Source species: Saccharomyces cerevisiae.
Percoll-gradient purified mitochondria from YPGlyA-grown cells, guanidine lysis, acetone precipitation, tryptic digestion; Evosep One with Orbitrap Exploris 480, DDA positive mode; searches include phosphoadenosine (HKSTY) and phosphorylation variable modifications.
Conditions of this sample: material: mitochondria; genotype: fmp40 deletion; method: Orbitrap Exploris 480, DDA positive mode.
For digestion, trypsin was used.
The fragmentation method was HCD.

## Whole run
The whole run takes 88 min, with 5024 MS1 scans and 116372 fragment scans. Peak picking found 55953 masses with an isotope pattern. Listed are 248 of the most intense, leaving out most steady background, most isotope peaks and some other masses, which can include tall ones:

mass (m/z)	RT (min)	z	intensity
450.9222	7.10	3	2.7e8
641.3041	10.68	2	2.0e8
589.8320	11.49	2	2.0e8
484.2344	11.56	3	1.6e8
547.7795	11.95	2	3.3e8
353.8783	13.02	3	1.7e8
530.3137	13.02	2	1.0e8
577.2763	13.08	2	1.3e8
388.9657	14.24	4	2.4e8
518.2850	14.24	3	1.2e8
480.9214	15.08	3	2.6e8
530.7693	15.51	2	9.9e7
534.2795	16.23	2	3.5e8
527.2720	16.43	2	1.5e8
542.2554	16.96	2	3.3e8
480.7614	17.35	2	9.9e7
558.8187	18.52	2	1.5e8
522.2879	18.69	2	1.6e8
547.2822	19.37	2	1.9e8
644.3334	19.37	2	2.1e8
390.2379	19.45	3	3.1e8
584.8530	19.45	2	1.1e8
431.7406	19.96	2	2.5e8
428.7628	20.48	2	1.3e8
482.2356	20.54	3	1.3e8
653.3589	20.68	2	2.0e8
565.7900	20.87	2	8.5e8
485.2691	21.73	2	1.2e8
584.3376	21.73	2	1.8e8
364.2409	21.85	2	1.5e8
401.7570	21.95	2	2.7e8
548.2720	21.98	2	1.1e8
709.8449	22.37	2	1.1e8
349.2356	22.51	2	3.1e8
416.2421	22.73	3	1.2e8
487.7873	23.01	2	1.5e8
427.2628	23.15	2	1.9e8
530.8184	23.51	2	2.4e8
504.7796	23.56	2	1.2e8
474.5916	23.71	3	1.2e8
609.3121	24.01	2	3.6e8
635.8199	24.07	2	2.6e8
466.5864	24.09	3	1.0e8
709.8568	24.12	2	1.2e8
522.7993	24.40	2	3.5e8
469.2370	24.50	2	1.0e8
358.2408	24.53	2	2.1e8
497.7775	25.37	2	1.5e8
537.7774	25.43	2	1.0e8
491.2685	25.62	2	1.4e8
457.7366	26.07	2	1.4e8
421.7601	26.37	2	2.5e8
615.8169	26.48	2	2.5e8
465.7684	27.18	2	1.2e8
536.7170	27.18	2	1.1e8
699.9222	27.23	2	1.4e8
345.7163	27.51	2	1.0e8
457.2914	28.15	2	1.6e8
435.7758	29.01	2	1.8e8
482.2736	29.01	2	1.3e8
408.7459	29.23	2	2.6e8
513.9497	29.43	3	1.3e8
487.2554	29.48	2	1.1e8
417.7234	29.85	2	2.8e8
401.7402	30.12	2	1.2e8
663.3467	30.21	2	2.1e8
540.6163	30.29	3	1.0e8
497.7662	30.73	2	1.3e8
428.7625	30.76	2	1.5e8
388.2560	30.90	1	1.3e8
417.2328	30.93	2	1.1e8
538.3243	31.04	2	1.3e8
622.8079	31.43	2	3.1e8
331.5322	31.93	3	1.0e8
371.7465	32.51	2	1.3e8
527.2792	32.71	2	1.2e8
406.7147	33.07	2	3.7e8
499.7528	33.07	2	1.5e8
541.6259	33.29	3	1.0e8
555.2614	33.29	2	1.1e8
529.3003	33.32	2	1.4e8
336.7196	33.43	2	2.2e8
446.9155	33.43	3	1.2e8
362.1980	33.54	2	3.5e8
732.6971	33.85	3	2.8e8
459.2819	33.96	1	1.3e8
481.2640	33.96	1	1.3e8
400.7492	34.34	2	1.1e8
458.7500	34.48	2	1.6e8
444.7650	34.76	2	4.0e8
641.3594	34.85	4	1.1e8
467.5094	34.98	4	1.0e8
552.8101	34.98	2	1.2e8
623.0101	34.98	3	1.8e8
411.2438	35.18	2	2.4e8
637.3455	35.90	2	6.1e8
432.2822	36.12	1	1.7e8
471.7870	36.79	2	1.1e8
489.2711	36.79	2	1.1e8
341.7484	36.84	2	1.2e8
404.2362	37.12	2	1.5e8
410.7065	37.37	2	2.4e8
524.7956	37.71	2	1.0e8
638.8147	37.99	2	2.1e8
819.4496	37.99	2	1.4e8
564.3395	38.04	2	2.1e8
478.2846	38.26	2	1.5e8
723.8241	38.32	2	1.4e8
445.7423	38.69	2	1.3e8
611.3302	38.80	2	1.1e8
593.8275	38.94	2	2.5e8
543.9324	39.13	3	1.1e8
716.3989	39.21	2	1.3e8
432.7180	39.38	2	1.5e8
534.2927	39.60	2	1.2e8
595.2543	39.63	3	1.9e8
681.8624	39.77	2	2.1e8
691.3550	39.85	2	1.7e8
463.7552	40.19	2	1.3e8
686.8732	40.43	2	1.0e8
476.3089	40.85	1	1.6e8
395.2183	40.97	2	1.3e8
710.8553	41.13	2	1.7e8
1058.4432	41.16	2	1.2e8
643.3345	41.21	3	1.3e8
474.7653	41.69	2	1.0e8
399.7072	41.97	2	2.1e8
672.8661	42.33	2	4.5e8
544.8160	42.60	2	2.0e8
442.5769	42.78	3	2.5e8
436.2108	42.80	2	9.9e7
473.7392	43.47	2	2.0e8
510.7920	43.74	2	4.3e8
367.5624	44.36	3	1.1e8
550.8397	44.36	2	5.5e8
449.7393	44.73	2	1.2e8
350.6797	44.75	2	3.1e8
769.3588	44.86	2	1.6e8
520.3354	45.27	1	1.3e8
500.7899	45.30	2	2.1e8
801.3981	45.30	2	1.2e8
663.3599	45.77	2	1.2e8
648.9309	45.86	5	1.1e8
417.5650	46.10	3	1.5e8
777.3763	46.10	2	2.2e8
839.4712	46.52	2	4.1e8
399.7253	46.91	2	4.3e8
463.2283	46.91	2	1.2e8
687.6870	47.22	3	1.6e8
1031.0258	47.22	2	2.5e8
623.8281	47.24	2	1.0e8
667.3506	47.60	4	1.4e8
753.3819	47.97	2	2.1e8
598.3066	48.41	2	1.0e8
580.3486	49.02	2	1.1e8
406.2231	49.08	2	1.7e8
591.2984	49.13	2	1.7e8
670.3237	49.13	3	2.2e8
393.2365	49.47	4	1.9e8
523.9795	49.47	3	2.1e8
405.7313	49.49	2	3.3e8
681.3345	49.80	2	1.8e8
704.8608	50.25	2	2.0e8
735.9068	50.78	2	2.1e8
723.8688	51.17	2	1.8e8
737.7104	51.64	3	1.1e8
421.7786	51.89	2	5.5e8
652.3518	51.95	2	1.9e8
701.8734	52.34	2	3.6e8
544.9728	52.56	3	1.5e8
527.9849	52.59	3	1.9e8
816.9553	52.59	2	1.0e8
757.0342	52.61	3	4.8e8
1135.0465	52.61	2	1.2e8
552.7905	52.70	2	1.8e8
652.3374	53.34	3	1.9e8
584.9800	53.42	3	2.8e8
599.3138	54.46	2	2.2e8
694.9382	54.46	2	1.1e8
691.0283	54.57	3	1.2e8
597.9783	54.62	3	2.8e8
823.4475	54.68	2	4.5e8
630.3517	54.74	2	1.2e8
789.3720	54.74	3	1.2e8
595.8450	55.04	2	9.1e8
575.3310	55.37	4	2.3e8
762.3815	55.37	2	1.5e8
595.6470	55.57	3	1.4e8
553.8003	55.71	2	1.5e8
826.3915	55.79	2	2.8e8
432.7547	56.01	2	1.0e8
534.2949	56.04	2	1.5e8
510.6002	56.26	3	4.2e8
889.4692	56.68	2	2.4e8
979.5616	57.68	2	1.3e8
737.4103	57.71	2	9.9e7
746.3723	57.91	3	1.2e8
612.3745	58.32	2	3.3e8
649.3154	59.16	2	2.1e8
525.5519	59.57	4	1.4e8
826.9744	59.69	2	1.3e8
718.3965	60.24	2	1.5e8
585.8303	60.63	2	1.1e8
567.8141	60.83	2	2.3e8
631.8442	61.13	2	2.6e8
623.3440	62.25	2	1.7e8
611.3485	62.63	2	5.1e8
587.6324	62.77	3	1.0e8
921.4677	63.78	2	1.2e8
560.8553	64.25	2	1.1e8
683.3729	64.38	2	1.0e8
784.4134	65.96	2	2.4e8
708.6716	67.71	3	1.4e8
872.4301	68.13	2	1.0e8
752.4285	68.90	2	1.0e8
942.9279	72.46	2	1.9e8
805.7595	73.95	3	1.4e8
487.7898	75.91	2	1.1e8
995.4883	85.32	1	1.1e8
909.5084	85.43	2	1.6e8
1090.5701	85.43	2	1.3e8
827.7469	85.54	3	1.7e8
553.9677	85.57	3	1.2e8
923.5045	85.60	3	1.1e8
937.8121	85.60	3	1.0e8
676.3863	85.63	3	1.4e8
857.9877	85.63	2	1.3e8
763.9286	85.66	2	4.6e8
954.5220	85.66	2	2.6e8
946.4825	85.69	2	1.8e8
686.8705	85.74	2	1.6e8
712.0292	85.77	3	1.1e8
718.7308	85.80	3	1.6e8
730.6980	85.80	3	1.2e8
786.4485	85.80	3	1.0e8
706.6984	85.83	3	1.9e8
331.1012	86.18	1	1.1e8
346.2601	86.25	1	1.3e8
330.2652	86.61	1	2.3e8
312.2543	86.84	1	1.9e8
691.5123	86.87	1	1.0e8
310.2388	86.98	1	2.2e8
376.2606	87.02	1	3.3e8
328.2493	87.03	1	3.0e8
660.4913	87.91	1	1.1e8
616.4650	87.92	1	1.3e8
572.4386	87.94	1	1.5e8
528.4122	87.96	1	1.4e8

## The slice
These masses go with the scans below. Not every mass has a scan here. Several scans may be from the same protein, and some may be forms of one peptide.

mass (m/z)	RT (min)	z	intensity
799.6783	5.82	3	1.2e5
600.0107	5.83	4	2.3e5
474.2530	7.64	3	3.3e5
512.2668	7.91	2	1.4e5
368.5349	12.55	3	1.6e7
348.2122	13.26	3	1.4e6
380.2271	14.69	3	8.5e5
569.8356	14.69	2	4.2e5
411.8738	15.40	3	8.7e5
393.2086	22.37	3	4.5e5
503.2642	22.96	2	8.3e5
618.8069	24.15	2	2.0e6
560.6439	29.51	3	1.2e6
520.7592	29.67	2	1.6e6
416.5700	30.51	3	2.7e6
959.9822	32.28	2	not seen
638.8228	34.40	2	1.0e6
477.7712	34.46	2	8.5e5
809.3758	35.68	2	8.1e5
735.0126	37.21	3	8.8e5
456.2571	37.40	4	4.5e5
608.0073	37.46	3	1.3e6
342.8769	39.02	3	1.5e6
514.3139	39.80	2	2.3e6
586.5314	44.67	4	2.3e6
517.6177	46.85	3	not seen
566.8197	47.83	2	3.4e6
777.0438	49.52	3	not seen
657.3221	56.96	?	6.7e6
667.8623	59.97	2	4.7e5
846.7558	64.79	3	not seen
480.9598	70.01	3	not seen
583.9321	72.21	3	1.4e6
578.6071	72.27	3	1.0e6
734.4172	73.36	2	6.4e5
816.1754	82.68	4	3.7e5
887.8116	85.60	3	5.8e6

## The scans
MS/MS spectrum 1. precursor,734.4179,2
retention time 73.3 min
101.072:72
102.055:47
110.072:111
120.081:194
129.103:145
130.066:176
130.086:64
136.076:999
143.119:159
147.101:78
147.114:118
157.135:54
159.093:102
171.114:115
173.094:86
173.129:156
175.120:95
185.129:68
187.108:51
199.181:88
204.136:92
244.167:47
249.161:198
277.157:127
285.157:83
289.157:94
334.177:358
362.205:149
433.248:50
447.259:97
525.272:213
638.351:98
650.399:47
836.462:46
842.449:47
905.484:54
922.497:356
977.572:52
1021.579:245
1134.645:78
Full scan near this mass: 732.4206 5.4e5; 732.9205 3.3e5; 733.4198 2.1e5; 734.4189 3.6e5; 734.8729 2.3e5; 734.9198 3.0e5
Candidate: GIYLVGNLLYGTGK (0.99)
Protein: Protein SOV1, mitochondrial (SOV1, Q04748)
Fragment matches: 147.114 (y1), 204.136 (y2), 362.205 (y4), 525.272 (y5), 638.351 (y6), 433.248 (y8++), 922.497 (y9), 1021.579 (y10), 1134.645 (y11), 171.114 (b2), 334.177 (b3), 447.259 (b4), 129.103 (y1-H2O), 130.086 (y1-NH3), 187.108 (y2-NH3), 905.484 (y9-NH3), 143.119 (a2), 249.161 (int IY-CO), 277.157 (int IY), 285.157 (int GNL), 136.076 (immonium Y)

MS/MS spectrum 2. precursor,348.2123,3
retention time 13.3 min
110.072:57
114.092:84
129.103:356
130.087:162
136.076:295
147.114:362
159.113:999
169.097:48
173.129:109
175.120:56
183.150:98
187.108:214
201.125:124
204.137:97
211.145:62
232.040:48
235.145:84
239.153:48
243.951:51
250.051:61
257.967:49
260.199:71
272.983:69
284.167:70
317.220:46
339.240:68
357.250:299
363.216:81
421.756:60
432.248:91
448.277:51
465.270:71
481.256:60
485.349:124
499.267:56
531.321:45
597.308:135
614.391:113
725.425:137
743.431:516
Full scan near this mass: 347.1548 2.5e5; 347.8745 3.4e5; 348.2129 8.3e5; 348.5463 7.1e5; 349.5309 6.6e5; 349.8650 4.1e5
Candidate: LSVEEKPIK (0.99)
Protein: ATP-dependent RNA helicase SUV3, mitochondrial (SUV3, P32580)
Fragment matches: 147.114 (y1), 260.199 (y2), 357.250 (y3), 485.349 (y4), 614.391 (y5), 743.431 (y6), 421.756 (y7++), 465.270 (y8++), 201.125 (b2), 129.103 (y1-H2O), 130.087 (y1-NH3), 339.240 (y3-H2O), 725.425 (y6-H2O), 363.216 (y6-H2O++), 173.129 (a2)

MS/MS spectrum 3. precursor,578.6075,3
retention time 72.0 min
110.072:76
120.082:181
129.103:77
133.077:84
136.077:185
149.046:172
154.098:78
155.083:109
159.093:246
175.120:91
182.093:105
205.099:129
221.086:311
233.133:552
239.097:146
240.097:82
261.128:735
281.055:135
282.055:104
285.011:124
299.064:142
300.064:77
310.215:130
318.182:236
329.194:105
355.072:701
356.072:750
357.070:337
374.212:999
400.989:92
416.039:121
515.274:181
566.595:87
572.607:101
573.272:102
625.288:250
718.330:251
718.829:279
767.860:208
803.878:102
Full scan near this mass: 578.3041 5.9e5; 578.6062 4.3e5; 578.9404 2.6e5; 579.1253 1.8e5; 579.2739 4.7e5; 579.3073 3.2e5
Candidate: QAVWYISYGEWGPR with a sodium ion in place of a proton (+21.982 Da); the site is not settled (0.40)
Protein: Cytochrome c oxidase subunit 5A, mitochondrial (COX5A, P00424), if the peptide is right
Fragment matches: 175.120 (y1), 329.194 (y3), 515.274 (y4), 625.288 (y10++), 718.330 (y11++), 767.860 (y12++), 182.093 (b2-H2O), 572.607 (parent-H2O+++), 136.077 (immonium Y), 159.093 (immonium W), 718.829 (y11++ isotope)

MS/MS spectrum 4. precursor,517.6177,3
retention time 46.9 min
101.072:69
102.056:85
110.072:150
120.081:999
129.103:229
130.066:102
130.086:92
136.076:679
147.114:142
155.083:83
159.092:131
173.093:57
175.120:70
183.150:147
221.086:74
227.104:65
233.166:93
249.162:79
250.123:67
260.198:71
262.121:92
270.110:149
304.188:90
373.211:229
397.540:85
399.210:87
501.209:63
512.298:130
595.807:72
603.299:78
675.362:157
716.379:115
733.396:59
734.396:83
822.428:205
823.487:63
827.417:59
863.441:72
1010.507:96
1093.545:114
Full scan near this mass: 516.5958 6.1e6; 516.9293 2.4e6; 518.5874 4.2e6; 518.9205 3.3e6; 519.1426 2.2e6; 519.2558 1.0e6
Candidate: [-17.0265]-QKLPWAQLTEPEK (0.90)
Protein: Cytochrome c oxidase subunit 5A, mitochondrial (COX5A, P00424)
Fragment matches: 147.114 (y1), 373.211 (y3), 603.299 (y5), 716.379 (y6), 129.103 (y1-H2O), 130.086 (y1-NH3), 130.066 (y2-NH3++), 827.417 (y7-NH3), 101.072 (immonium Q), 102.056 (immonium E), 159.092 (immonium W)

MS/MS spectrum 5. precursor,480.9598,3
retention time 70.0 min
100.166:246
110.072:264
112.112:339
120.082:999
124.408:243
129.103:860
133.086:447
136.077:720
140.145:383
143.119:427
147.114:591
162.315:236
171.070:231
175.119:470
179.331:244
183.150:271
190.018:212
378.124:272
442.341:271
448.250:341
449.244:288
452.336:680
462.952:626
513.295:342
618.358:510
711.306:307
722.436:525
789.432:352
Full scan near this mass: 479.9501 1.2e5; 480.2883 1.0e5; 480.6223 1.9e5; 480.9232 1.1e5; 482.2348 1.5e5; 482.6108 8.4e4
Candidate: not identified

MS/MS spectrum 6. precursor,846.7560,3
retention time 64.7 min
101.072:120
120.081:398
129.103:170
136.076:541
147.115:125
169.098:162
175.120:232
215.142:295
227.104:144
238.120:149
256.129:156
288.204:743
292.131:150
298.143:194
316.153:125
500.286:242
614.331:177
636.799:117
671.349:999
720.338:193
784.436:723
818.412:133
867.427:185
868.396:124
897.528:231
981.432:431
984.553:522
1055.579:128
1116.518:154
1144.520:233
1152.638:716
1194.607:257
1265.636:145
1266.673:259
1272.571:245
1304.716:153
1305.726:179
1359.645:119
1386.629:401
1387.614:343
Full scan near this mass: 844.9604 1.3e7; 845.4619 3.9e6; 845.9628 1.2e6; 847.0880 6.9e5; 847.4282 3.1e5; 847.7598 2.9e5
Candidate: LDRDGYFNYQNPASLLGNPDLR (0.99)
Protein: Hydroxyacyl-thioester dehydratase type 2, mitochondrial (HTD2, P38790)
Fragment matches: 175.120 (y1), 288.204 (y2), 500.286 (y4), 614.331 (y5), 671.349 (y6), 784.436 (y7), 897.528 (y8), 984.553 (y9), 1055.579 (y10), 1152.638 (y11), 1266.673 (y12), 720.338 (b6), 981.432 (b8), 1144.520 (b9), 1272.571 (b10), 636.799 (b10++), 1386.629 (b11), 1116.518 (a9), 169.098 (int PA), 238.120 (int PAS-H2O), 256.129 (int PAS), 292.131 (int YQ), 101.072 (immonium Q), 120.081 (immonium F), 136.076 (immonium Y)

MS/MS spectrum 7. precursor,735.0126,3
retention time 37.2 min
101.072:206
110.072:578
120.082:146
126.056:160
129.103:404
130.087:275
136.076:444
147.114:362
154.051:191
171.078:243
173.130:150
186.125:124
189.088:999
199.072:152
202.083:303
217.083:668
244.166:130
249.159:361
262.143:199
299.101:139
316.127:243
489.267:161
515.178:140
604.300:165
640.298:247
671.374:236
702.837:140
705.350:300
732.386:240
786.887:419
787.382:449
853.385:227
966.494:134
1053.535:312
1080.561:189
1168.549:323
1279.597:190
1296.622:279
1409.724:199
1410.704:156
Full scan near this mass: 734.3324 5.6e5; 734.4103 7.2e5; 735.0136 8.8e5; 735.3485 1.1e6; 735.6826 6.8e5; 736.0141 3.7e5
Candidate: SESNNVYLQDSSFKDNLDK (0.99)
Protein: ATP-dependent RNA helicase SUV3, mitochondrial (SUV3, P32580)
Fragment matches: 147.114 (y1), 262.143 (y2), 489.267 (y4), 604.300 (y5), 732.386 (y6), 966.494 (y8), 1053.535 (y9), 1168.549 (y10), 1296.622 (y11), 1409.724 (y12), 705.350 (y12++), 786.887 (y13++), 217.083 (b2), 129.103 (y1-H2O), 130.087 (y1-NH3), 1279.597 (y11-NH3), 640.298 (y11-NH3++), 199.072 (b2-H2O), 515.178 (b5-NH3), 189.088 (a2), 202.083 (int SN), 316.127 (int SNN), 101.072 (immonium Q), 120.082 (immonium F), 136.076 (immonium Y), 787.382 (y13++ isotope)

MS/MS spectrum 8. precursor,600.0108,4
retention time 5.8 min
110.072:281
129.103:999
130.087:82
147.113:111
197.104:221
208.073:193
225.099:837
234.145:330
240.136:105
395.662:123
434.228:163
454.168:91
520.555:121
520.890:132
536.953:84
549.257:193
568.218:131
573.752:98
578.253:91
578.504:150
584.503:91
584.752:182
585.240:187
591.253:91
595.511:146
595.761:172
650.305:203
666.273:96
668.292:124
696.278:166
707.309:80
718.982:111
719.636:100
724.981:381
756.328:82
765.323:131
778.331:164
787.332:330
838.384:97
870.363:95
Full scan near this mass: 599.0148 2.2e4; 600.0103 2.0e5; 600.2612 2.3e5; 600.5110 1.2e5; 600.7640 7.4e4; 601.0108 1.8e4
Candidate: SHNDNQKPKEDVESTTDAESK and a calcium ion in place of two protons (+37.947 Da), position not fixed by the fragments (0.90)
Protein: Large ribosomal subunit protein uL10m (MRPL11, P36521)
Fragment matches: 147.113 (y1), 234.145 (y2), 434.228 (y4), 549.257 (y5), 650.305 (y6), 838.384 (y8), 591.253 (y11++), 787.332 (y14++), 724.981 (y19+++), 578.253 (y20++++), 225.099 (b2), 454.168 (b4), 568.218 (b5), 696.278 (b6), 666.273 (b11++), 520.555 (b13+++), 129.103 (y1-H2O), 130.087 (y1-NH3), 778.331 (y14-H2O++), 197.104 (a2), 595.511 (parent-H2O++++), 595.761 (parent-NH3++++), 110.072 (immonium H), 520.890 (b13+++ isotope), 578.504 (y20++++ isotope)

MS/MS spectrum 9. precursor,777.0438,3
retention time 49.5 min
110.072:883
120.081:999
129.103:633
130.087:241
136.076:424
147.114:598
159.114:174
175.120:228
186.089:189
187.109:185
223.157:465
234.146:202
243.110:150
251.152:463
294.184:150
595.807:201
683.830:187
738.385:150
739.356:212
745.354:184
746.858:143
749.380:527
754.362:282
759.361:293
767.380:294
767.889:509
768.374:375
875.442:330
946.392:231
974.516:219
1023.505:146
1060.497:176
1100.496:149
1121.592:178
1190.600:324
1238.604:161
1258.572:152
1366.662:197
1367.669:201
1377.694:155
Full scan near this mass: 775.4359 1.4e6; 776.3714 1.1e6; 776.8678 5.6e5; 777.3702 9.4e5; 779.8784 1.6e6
Candidate: HLMENSSM[+15.9949]IFFVHYNNLSK isolated at M+2 (0.60); else HLM[+15.9949]ENSSMIFFVHYNNLSK isolated at M+2 (0.30)
Too few site-determining ions to place the modification firmly.
Protein: Large ribosomal subunit protein uL10m (MRPL11, P36521)
Fragment matches for the leading candidate: 147.114 (y1), 234.146 (y2), 738.385 (y6), 875.442 (y7), 974.516 (y8), 1121.592 (y9), 251.152 (b2), 946.392 (b8), 129.103 (y1-H2O), 130.087 (y1-NH3), 223.157 (a2), 110.072 (immonium H), 120.081 (immonium F), 136.076 (immonium Y)

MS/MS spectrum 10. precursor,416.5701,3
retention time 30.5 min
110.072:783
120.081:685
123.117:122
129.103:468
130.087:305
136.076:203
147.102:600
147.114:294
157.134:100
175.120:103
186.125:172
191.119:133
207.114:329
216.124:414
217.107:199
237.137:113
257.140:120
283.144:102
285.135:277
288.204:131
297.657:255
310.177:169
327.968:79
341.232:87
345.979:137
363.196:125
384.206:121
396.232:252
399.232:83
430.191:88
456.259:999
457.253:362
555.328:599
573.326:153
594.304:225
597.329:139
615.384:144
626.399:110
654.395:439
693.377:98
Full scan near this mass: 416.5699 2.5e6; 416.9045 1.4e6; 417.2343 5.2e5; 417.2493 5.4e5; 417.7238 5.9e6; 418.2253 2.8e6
Candidate: RIAN[+0.9840]VVHFYK (0.99)
Protein: ATP synthase subunit f, mitochondrial (ATP17, Q06405)
Fragment matches: 147.114 (y1), 310.177 (y2), 594.304 (y4), 297.657 (y4++), 693.377 (y5), 341.232 (b3), 456.259 (b4), 555.328 (b5), 654.395 (b6), 396.232 (b7++), 129.103 (y1-H2O), 130.087 (y1-NH3), 626.399 (a6), 237.137 (int VH), 257.140 (int HF-CO), 285.135 (int HF), 384.206 (int VHF), 110.072 (immonium H), 120.081 (immonium F), 136.076 (immonium Y)

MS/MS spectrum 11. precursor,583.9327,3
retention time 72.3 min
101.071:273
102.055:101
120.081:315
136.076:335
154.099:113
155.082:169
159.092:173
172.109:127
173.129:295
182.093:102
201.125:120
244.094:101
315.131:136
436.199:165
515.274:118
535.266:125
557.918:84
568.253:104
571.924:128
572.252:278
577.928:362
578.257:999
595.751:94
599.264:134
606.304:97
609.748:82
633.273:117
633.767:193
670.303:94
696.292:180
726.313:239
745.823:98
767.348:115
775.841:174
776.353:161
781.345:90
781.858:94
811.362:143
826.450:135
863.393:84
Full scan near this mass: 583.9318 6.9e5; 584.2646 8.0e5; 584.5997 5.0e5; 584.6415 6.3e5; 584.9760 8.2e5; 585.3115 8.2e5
Candidate: QAVWYISYGEWGPR with a potassium ion in place of a proton (+37.956 Da); the site is not settled (0.30)
Protein: Cytochrome c oxidase subunit 5A, mitochondrial (COX5A, P00424), if the peptide is right
Fragment matches: 515.274 (y4), 633.273 (y10++), 726.313 (y11++), 775.841 (y12++), 811.362 (y13++), 182.093 (b2-H2O), 101.071 (a1), 172.109 (a2), 577.928 (parent-H2O+++), 578.257 (parent-NH3+++), 155.082 (int GP), 173.129 (int IS-CO), 201.125 (int IS), 136.076 (immonium Y), 159.092 (immonium W)

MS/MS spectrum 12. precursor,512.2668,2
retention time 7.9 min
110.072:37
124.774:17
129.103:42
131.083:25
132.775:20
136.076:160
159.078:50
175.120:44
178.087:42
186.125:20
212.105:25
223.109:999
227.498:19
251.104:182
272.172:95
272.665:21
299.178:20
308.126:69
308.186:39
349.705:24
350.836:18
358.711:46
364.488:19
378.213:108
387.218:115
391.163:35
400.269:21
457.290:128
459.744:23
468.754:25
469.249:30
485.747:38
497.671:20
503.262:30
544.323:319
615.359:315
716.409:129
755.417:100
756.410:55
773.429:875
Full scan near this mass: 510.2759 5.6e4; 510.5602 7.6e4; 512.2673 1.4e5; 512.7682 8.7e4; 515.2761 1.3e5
Candidate: SYGTASGKPR (0.99)
Protein: Peptidyl-prolyl cis-trans isomerase C, mitochondrial (CPR3, P25719)
Fragment matches: 175.120 (y1), 272.172 (y2), 400.269 (y3), 457.290 (y4), 544.323 (y5), 272.665 (y5++), 615.359 (y6), 308.186 (y6++), 716.409 (y7), 358.711 (y7++), 773.429 (y8), 387.218 (y8++), 468.754 (y9++), 251.104 (b2), 308.126 (b3), 299.178 (y6-H2O++), 349.705 (y7-H2O++), 755.417 (y8-H2O), 756.410 (y8-NH3), 378.213 (y8-H2O++), 459.744 (y9-H2O++), 391.163 (b4-H2O), 223.109 (a2), 503.262 (parent-H2O++), 131.083 (int GT-CO), 159.078 (int GT), 186.125 (int GK), 136.076 (immonium Y)

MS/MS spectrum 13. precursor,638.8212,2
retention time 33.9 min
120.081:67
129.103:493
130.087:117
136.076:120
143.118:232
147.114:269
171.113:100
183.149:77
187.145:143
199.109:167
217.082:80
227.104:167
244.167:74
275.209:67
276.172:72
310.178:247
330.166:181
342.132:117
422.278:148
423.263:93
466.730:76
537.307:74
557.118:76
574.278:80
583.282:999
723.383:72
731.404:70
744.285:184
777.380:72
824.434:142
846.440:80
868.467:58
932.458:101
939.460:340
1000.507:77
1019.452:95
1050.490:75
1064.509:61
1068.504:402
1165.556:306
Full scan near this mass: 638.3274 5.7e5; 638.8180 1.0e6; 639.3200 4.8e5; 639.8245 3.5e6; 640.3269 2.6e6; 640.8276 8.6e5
Candidate: GISSPM[+15.9949]LMEAPK (0.50); else GISSPMLM[+15.9949]EAPK (0.40)
Too few site-determining ions to place the modification firmly.
Protein: Mitochondrial 2-oxodicarboxylate carrier 2 (ODC2, Q99297)
Fragment matches for the leading candidate: 147.114 (y1), 244.167 (y2), 932.458 (y8), 466.730 (y8++), 171.113 (b2), 129.103 (y1-H2O), 130.087 (y1-NH3), 868.467 (y8-CH4SO), 143.118 (a2)

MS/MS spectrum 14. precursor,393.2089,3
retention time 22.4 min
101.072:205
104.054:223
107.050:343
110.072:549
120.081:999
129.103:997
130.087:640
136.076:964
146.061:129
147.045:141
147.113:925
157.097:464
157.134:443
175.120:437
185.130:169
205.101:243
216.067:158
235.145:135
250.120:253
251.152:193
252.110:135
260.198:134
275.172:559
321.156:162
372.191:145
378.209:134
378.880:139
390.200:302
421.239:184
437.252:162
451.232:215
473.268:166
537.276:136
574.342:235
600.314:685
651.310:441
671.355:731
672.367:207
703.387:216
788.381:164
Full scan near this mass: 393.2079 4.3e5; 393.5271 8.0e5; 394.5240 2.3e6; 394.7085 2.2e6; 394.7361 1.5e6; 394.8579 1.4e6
Candidate: TMNKEWQLK (0.90)
Protein: Cytochrome c oxidase subunit 5A, mitochondrial (COX5A, P00424)
Fragment matches: 147.113 (y1), 260.198 (y2), 574.342 (y4), 703.387 (y5), 473.268 (y7++), 129.103 (y1-H2O), 130.087 (y1-NH3), 205.101 (a2), 372.191 (int NKE), 101.072 (immonium Q), 104.054 (immonium M)

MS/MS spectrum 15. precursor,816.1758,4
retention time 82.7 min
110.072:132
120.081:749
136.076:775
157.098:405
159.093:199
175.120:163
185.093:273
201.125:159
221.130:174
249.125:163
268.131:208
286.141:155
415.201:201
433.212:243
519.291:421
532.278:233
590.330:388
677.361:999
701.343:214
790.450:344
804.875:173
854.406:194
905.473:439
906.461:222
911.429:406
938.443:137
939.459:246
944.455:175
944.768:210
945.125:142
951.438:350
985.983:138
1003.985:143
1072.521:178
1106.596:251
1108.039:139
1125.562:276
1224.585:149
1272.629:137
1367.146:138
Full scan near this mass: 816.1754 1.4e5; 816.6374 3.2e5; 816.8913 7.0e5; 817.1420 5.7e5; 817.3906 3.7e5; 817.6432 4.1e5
Candidate: QKLPWAQLTEPEKQAVWYISYGEWGPR isolated at M+1 (0.35)
Protein: Cytochrome c oxidase subunit 5A, mitochondrial (COX5A, P00424), if the peptide is right
Fragment matches: 175.120 (y1), 701.343 (y6), 951.438 (y8), 136.076 (immonium Y), 159.093 (immonium W)

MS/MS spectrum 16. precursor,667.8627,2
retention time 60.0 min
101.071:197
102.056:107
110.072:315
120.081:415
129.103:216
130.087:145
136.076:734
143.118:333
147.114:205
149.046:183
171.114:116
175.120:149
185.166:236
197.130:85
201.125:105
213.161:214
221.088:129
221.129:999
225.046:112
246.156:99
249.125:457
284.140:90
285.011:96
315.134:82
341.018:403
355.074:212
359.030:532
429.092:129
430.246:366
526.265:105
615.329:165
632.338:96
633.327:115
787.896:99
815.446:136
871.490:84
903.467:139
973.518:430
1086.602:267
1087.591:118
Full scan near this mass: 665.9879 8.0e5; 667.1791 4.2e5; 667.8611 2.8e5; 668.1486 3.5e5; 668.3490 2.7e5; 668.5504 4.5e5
Candidate: TFLGTSLGQPWK (0.99)
Protein: Protein N-terminal amidase (NTA1, P40354)
Fragment matches: 147.114 (y1), 430.246 (y3), 615.329 (y5), 815.446 (y7), 973.518 (y9), 1086.602 (y10), 249.125 (b2), 129.103 (y1-H2O), 130.087 (y1-NH3), 221.129 (a2), 101.071 (immonium Q), 120.081 (immonium F)

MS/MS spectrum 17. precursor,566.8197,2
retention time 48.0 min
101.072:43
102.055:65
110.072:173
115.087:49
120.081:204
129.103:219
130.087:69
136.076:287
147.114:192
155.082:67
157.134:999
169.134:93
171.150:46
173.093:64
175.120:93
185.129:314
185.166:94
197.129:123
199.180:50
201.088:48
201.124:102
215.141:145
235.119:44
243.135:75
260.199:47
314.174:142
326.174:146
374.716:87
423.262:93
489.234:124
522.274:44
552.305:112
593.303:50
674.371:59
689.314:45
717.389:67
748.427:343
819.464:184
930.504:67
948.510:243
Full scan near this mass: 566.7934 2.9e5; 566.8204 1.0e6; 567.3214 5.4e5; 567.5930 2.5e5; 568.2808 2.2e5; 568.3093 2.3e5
Candidate: AIEAPVEYLK (0.99)
Protein: ATP-dependent RNA helicase SUV3, mitochondrial (SUV3, P32580)
Fragment matches: 147.114 (y1), 260.199 (y2), 423.262 (y3), 552.305 (y4), 748.427 (y6), 374.716 (y6++), 819.464 (y7), 948.510 (y8), 185.129 (b2), 314.174 (b3), 129.103 (y1-H2O), 130.087 (y1-NH3), 930.504 (y8-H2O), 157.134 (a2), 169.134 (int PV-CO), 173.093 (int EA-CO), 197.129 (int PV), 201.088 (int EA), 215.141 (int IE-CO), 243.135 (int IE), 326.174 (int PVE), 489.234 (int PVEY), 102.055 (immonium E), 136.076 (immonium Y)

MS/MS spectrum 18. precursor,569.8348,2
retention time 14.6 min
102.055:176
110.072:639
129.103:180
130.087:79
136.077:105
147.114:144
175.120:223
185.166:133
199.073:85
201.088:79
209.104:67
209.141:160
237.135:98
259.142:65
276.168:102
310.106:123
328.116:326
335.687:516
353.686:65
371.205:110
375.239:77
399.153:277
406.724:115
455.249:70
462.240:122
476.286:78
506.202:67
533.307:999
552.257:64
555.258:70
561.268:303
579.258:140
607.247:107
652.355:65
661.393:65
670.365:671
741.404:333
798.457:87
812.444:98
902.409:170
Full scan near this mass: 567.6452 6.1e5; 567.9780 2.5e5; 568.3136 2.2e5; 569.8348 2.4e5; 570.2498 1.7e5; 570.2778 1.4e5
Candidate: LVQHNILSSK (0.90)
Protein: Mitochondrial MRF1 N(5)-glutamine methyltransferase MTQ1 (MTQ1, P53944)
Fragment matches: 147.114 (y1), 661.393 (y6), 798.457 (y7), 129.103 (y1-H2O), 130.087 (y1-NH3), 455.249 (y8-NH3++), 185.166 (a2), 110.072 (immonium H)

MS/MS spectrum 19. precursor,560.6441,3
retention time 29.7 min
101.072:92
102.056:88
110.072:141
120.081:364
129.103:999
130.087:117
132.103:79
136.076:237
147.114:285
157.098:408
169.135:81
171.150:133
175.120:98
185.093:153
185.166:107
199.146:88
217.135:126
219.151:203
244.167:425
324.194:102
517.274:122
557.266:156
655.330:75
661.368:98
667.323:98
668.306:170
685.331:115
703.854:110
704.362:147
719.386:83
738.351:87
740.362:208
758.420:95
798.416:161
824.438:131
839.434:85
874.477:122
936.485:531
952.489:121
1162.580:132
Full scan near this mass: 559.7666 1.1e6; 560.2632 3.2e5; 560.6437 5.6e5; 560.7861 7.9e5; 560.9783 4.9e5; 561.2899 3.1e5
Candidate: LRDYIYQQLKDPK (0.90)
Protein: ATP-dependent RNA helicase SUV3, mitochondrial (SUV3, P32580)
Fragment matches: 147.114 (y1), 244.167 (y2), 661.368 (b5), 824.438 (b6), 952.489 (b7), 129.103 (y1-H2O), 130.087 (y1-NH3), 101.072 (immonium Q), 136.076 (immonium Y)

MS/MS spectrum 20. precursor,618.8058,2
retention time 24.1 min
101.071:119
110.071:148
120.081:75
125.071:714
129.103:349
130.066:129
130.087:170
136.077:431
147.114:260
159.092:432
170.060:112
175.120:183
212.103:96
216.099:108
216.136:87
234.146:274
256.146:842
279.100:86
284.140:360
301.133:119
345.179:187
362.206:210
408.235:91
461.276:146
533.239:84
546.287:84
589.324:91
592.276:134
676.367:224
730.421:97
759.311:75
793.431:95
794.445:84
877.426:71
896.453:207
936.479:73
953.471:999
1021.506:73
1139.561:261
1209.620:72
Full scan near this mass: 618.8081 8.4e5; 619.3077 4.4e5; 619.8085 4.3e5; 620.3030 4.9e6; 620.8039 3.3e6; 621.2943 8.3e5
Candidate: PWGGYSQVQSK (0.99)
Protein: Cytochrome c oxidase subunit 5A, mitochondrial (COX5A, P00424) (or a close relative)
Fragment matches: 147.114 (y1), 234.146 (y2), 362.206 (y3), 461.276 (y4), 589.324 (y5), 676.367 (y6), 896.453 (y8), 953.471 (y9), 1139.561 (y10), 284.140 (b2), 129.103 (y1-H2O), 130.087 (y1-NH3), 216.136 (y2-H2O), 345.179 (y3-NH3), 759.311 (b7-NH3), 256.146 (a2), 216.099 (int SQ), 301.133 (int WGG), 101.071 (immonium Q), 136.077 (immonium Y), 159.092 (immonium W)

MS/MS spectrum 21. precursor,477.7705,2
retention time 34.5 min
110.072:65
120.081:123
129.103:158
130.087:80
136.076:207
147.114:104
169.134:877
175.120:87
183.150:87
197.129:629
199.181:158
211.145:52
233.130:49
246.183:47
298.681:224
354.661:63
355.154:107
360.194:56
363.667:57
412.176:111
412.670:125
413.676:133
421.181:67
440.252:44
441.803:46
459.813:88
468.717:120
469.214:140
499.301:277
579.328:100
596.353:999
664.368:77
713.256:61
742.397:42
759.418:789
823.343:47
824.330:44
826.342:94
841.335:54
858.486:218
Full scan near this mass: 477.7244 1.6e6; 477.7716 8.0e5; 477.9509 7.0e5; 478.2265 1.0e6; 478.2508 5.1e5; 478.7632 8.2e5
Candidate: LIVSTFM[+15.9949]K (0.60)
Protein: Protein SOV1, mitochondrial (SOV1, Q04748), if the peptide is right
Fragment matches: 147.114 (y1), 129.103 (y1-H2O), 130.087 (y1-NH3), 664.368 (y6-CH4SO), 199.181 (a2), 120.081 (immonium F)

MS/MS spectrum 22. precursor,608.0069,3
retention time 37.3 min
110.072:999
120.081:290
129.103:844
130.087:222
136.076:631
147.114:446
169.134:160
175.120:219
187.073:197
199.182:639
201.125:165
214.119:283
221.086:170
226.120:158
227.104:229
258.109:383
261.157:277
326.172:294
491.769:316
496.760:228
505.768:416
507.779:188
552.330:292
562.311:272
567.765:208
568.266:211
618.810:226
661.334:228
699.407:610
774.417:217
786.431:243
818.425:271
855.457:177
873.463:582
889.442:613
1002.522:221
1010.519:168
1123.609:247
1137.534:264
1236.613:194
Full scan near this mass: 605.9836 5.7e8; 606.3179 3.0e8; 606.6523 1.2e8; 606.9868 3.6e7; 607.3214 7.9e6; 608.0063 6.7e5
Candidate: RAPLNYASHIPEVLNK (0.90)
Protein: Protein SOV1, mitochondrial (SOV1, Q04748)
Fragment matches: 147.114 (y1), 261.157 (y2), 699.407 (y6), 552.330 (b5), 786.431 (b7), 873.463 (b8), 1010.519 (b9), 505.768 (b9++), 1123.609 (b10), 562.311 (b10++), 129.103 (y1-H2O), 130.087 (y1-NH3), 855.457 (b8-H2O), 496.760 (b9-H2O++), 227.104 (int PE), 326.172 (int PEV), 110.072 (immonium H), 136.076 (immonium Y)
Probably co-isolated: GGVIDLDNSVAR (2+), giving 175.120 (y1), 214.119 (b3), 661.334 (y6), 774.417 (y7), 889.442 (y8), 1002.522 (y9)

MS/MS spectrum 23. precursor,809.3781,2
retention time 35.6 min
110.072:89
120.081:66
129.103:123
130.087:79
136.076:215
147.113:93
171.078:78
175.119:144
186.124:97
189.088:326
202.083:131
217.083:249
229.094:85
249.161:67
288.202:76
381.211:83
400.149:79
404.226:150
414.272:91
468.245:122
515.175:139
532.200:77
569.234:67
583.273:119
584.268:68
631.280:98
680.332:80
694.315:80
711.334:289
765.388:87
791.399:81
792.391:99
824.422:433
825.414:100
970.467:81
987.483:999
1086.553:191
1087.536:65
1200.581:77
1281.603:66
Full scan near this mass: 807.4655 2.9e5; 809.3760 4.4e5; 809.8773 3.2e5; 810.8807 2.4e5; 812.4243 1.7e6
Relative to scan 7, the neutral mass is about 585.27 Da lighter. Shared peaks include scan 7's b2 and y1. Moved by the same mass: scan 7's y8 to 381.211 (y3 here), y10 to 583.273 (y5 here), y11 to 711.334 (y6 here).
Candidate: SESNNVYLQDSSFK (0.99)
Protein: ATP-dependent RNA helicase SUV3, mitochondrial (SUV3, P32580)
Fragment matches: 147.113 (y1), 381.211 (y3), 468.245 (y4), 583.273 (y5), 711.334 (y6), 824.422 (y7), 987.483 (y8), 1086.553 (y9), 1200.581 (y10), 217.083 (b2), 532.200 (b5), 631.280 (b6), 129.103 (y1-H2O), 130.087 (y1-NH3), 694.315 (y6-NH3), 970.467 (y8-NH3), 400.149 (b4-H2O), 515.175 (b5-NH3), 189.088 (a2), 202.083 (int SN), 229.094 (int NN), 120.081 (immonium F), 136.076 (immonium Y)

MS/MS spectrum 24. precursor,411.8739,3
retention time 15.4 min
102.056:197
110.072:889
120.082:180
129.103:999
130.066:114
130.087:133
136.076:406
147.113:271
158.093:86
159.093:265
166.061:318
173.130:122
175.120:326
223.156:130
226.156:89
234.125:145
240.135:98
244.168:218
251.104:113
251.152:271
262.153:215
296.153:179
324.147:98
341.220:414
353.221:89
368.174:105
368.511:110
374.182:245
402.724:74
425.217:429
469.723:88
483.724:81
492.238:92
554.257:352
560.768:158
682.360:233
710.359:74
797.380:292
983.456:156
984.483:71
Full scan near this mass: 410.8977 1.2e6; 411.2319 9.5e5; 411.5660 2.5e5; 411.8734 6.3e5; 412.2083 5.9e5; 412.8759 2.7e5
Candidate: IHWDKEYSR (0.99)
Protein: Hydroxyacyl-thioester dehydratase type 2, mitochondrial (HTD2, P38790)
Fragment matches: 175.120 (y1), 262.153 (y2), 425.217 (y3), 554.257 (y4), 682.360 (y5), 797.380 (y6), 983.456 (y7), 492.238 (y7++), 560.768 (y8++), 374.182 (y8+++), 251.152 (b2), 158.093 (y1-NH3), 483.724 (y7-NH3++), 223.156 (a2), 251.104 (int YS), 296.153 (int HW-CO), 324.147 (int HW), 102.056 (immonium E), 110.072 (immonium H), 136.076 (immonium Y), 159.093 (immonium W)

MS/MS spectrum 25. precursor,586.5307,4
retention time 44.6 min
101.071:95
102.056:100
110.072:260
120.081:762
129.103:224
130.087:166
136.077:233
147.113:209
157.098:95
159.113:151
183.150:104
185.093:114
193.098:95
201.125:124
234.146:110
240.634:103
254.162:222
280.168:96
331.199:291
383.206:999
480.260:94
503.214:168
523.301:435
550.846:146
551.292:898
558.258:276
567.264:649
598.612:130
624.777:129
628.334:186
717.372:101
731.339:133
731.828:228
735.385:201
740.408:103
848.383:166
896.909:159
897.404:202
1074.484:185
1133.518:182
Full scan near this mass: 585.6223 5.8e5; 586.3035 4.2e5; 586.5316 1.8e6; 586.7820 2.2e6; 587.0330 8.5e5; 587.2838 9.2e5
Candidate: HLM[+15.9949]ENSSM[+15.9949]IFFVHYNNLSK (0.60)
Protein: Large ribosomal subunit protein uL10m (MRPL11, P36521), if the peptide is right
Fragment matches: 147.113 (y1), 234.146 (y2), 129.103 (y1-H2O), 130.087 (y1-NH3), 102.056 (immonium E), 110.072 (immonium H), 120.081 (immonium F), 136.077 (immonium Y)

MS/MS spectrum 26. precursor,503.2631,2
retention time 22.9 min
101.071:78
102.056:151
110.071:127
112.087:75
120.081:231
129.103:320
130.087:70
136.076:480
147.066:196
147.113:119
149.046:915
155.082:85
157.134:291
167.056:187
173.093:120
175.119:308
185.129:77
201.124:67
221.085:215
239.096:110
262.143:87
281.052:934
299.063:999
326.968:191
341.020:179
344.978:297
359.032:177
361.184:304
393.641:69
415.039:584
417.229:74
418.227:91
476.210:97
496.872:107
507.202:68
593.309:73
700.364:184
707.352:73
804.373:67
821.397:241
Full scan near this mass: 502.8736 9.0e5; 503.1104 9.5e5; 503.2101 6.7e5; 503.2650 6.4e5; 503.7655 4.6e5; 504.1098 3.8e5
Candidate: ALNNSMLSR (0.90)
Protein: Mitochondrial MRF1 N(5)-glutamine methyltransferase MTQ1 (MTQ1, P53944)
Fragment matches: 175.119 (y1), 593.309 (y5), 707.352 (y6), 821.397 (y7), 185.129 (b2), 804.373 (y7-NH3), 157.134 (a2), 112.087 (immonium R-NH3)

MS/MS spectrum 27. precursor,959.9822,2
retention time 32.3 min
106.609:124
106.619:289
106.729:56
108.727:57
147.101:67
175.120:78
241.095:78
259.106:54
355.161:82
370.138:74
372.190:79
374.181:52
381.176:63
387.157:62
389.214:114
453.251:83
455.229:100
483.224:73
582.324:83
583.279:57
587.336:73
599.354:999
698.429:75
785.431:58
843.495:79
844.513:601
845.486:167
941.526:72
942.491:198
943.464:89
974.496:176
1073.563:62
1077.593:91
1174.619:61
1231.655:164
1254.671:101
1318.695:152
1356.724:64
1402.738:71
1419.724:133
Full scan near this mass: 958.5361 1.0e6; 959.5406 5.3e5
Candidate: GNSAGLTSGTVEM[+15.9949]VPINQK (0.99)
Protein: ATP-dependent RNA helicase SUV3, mitochondrial (SUV3, P32580)
Fragment matches: 389.214 (y3), 599.354 (y5), 698.429 (y6), 974.496 (y8), 1073.563 (y9), 1174.619 (y10), 1231.655 (y11), 1419.724 (y13), 259.106 (b3), 387.157 (b5), 372.190 (y3-NH3), 582.324 (y5-NH3), 1254.671 (y12-CH4SO), 241.095 (b3-H2O), 370.138 (b5-NH3), 483.224 (b6-NH3), 583.279 (b7-H2O), 453.251 (int PINQ)

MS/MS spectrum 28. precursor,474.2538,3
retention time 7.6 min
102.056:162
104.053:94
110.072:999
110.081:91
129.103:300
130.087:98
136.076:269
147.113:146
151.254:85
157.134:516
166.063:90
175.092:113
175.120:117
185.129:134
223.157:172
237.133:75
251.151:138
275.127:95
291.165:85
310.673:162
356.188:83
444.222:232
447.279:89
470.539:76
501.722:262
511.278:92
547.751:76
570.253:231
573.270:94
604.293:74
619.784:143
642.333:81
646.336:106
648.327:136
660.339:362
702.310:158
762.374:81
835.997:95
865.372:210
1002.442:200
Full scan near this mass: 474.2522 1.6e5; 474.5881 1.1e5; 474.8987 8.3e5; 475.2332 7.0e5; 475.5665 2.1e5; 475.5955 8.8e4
Candidate: HIIM[+15.9949]HIGPTNSGK (0.99)
Protein: ATP-dependent RNA helicase SUV3, mitochondrial (SUV3, P32580)
Fragment matches: 147.113 (y1), 291.165 (y3), 660.339 (y7), 642.333 (y12++), 251.151 (b2), 511.278 (b4), 648.327 (b5), 129.103 (y1-H2O), 130.087 (y1-NH3), 223.157 (a2), 104.053 (immonium M), 110.072 (immonium H)

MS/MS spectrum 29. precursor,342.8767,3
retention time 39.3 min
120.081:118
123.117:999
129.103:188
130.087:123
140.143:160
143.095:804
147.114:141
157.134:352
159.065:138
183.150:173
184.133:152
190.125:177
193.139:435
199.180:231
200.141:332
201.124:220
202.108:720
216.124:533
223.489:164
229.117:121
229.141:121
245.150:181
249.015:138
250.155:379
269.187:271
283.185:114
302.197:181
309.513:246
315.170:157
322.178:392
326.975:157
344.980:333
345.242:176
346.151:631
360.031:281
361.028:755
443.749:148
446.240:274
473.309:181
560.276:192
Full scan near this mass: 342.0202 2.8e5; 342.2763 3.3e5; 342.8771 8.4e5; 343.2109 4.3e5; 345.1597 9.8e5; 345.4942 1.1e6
Candidate: unassigned

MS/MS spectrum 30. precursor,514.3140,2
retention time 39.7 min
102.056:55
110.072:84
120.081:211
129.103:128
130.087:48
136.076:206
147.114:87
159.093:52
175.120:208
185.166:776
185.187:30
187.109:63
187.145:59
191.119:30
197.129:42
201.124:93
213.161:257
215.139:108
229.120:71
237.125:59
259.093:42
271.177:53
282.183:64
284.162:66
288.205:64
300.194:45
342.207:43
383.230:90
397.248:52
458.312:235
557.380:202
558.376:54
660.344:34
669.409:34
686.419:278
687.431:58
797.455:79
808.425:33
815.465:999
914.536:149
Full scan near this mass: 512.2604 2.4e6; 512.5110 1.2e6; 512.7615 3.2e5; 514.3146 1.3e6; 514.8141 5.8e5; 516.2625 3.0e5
Candidate: LVEEVGIIR (0.99)
Protein: Protein SOV1, mitochondrial (SOV1, Q04748)
Fragment matches: 175.120 (y1), 288.205 (y2), 458.312 (y4), 557.380 (y5), 686.419 (y6), 815.465 (y7), 914.536 (y8), 213.161 (b2), 342.207 (b3), 271.177 (y2-NH3), 797.455 (y7-H2O), 185.166 (a2), 201.124 (int VE-CO), 229.120 (int VE), 259.093 (int EE), 102.056 (immonium E)

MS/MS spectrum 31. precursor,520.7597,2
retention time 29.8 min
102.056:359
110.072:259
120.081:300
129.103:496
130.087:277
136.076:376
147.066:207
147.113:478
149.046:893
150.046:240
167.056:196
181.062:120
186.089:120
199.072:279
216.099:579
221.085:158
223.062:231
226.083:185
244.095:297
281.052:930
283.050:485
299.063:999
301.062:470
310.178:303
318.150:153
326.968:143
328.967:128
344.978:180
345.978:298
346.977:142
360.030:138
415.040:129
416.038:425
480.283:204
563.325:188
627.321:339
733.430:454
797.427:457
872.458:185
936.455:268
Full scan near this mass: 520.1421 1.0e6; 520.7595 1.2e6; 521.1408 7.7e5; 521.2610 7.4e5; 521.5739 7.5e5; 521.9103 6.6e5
Candidate: NEGIM[+15.9949]GLYK (0.99)
Protein: Mitochondrial 2-oxodicarboxylate carrier 2 (ODC2, Q99297)
Fragment matches: 147.113 (y1), 310.178 (y2), 480.283 (y4), 627.321 (y5), 797.427 (y7), 244.095 (b2), 129.103 (y1-H2O), 130.087 (y1-NH3), 563.325 (y5-CH4SO), 733.430 (y7-CH4SO), 226.083 (b2-H2O), 216.099 (a2), 318.150 (int GIM[+15.9949]), 102.056 (immonium E), 136.076 (immonium Y)

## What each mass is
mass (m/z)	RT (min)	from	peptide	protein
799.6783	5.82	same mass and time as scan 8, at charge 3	SHNDNQKPKEDVESTTDAESK with a calcium ion in place of two protons (+37.947 Da); the site is not settled	MRPL11
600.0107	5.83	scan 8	SHNDNQKPKEDVESTTDAESK with a calcium ion in place of two protons (+37.947 Da) (unlocalised)	MRPL11
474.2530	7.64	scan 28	HIIM[+15.9949]HIGPTNSGK	SUV3
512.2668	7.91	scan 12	SYGTASGKPR	CPR3
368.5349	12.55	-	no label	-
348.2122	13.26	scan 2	LSVEEKPIK	SUV3
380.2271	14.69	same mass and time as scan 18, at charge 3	LVQHNILSSK	MTQ1
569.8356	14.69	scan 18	LVQHNILSSK	MTQ1
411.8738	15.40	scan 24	IHWDKEYSR	HTD2
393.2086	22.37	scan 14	TMNKEWQLK	COX5A
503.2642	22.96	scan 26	ALNNSMLSR	MTQ1
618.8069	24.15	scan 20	PWGGYSQVQSK	COX5A (or a close relative)
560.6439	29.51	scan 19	LRDYIYQQLKDPK	SUV3
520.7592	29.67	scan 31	NEGIM[+15.9949]GLYK	ODC2
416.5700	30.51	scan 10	RIAN[+0.9840]VVHFYK	ATP17
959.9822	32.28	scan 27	GNSAGLTSGTVEM[+15.9949]VPINQK	SUV3
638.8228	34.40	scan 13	GISSPM[+15.9949]LMEAPK (site uncertain)	ODC2
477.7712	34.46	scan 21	LIVSTFM[+15.9949]K (uncertain)	SOV1, if the peptide is right
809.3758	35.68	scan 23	SESNNVYLQDSSFK	SUV3
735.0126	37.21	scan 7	SESNNVYLQDSSFKDNLDK	SUV3
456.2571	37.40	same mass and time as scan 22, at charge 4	RAPLNYASHIPEVLNK	SOV1
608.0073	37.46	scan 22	RAPLNYASHIPEVLNK	SOV1
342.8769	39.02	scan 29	no label	-
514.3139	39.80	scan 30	LVEEVGIIR	SOV1
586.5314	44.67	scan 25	HLM[+15.9949]ENSSM[+15.9949]IFFVHYNNLSK (uncertain)	MRPL11, if the peptide is right
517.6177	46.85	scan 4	[-17.0265]-QKLPWAQLTEPEK	COX5A
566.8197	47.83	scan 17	AIEAPVEYLK	SUV3
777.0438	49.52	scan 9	HLMENSSM[+15.9949]IFFVHYNNLSK isolated at M+2 (site uncertain)	MRPL11
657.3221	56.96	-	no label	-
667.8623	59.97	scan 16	TFLGTSLGQPWK	NTA1
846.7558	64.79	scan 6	LDRDGYFNYQNPASLLGNPDLR	HTD2
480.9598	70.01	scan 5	no label	-
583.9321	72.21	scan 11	QAVWYISYGEWGPR with a potassium ion in place of a proton (+37.956 Da) (unlocalised) (only a guess)	COX5A, if the peptide is right
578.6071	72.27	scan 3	QAVWYISYGEWGPR + a sodium ion in place of a proton (+21.982 Da) (site open) (only a guess)	COX5A, if the peptide is right
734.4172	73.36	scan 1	GIYLVGNLLYGTGK	SOV1
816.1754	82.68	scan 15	QKLPWAQLTEPEKQAVWYISYGEWGPR isolated at M+1 (only a guess)	COX5A, if the peptide is right
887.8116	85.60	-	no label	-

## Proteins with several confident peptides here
- Scans 1, 22 and 30: 3 peptides of Protein SOV1, mitochondrial (SOV1, Q04748). These scans cover residues 26-41, 240-253 and 359-367 of its 898 residues. Scan 21 may belong here too.
- Scans 2, 7, 17, 19, 23, 27 and 28: 7 peptides of ATP-dependent RNA helicase SUV3, mitochondrial (SUV3, P32580). These scans cover residues 70-88, 116-128, 233-245, 299-317, 384-392 and 530-539 of its 737 residues.
- Scans 4, 14 and 20: 3 peptides of Cytochrome c oxidase subunit 5A, mitochondrial (COX5A, P00424). These scans cover residues 57-69, 123-131 and 143-153 of its 153 residues. 1 of the peptides could also come from a close relative. Scans 3, 11 and 15 may belong here too.
- Scans 6 and 24: 2 peptides of Hydroxyacyl-thioester dehydratase type 2, mitochondrial (HTD2, P38790). These scans cover residues 53-74 and 190-198 of its 280 residues.
- Scans 8 and 9: 2 peptides of Large ribosomal subunit protein uL10m (MRPL11, P36521). These scans cover residues 59-77 and 226-246 of its 249 residues. Scan 25 may belong here too.
- Scans 13 and 31: 2 peptides of Mitochondrial 2-oxodicarboxylate carrier 2 (ODC2, Q99297). These scans cover residues 81-92 and 166-174 of its 307 residues.
- Scans 18 and 26: 2 peptides of Mitochondrial MRF1 N(5)-glutamine methyltransferase MTQ1 (MTQ1, P53944). These scans cover residues 99-107 and 164-173 of its 314 residues.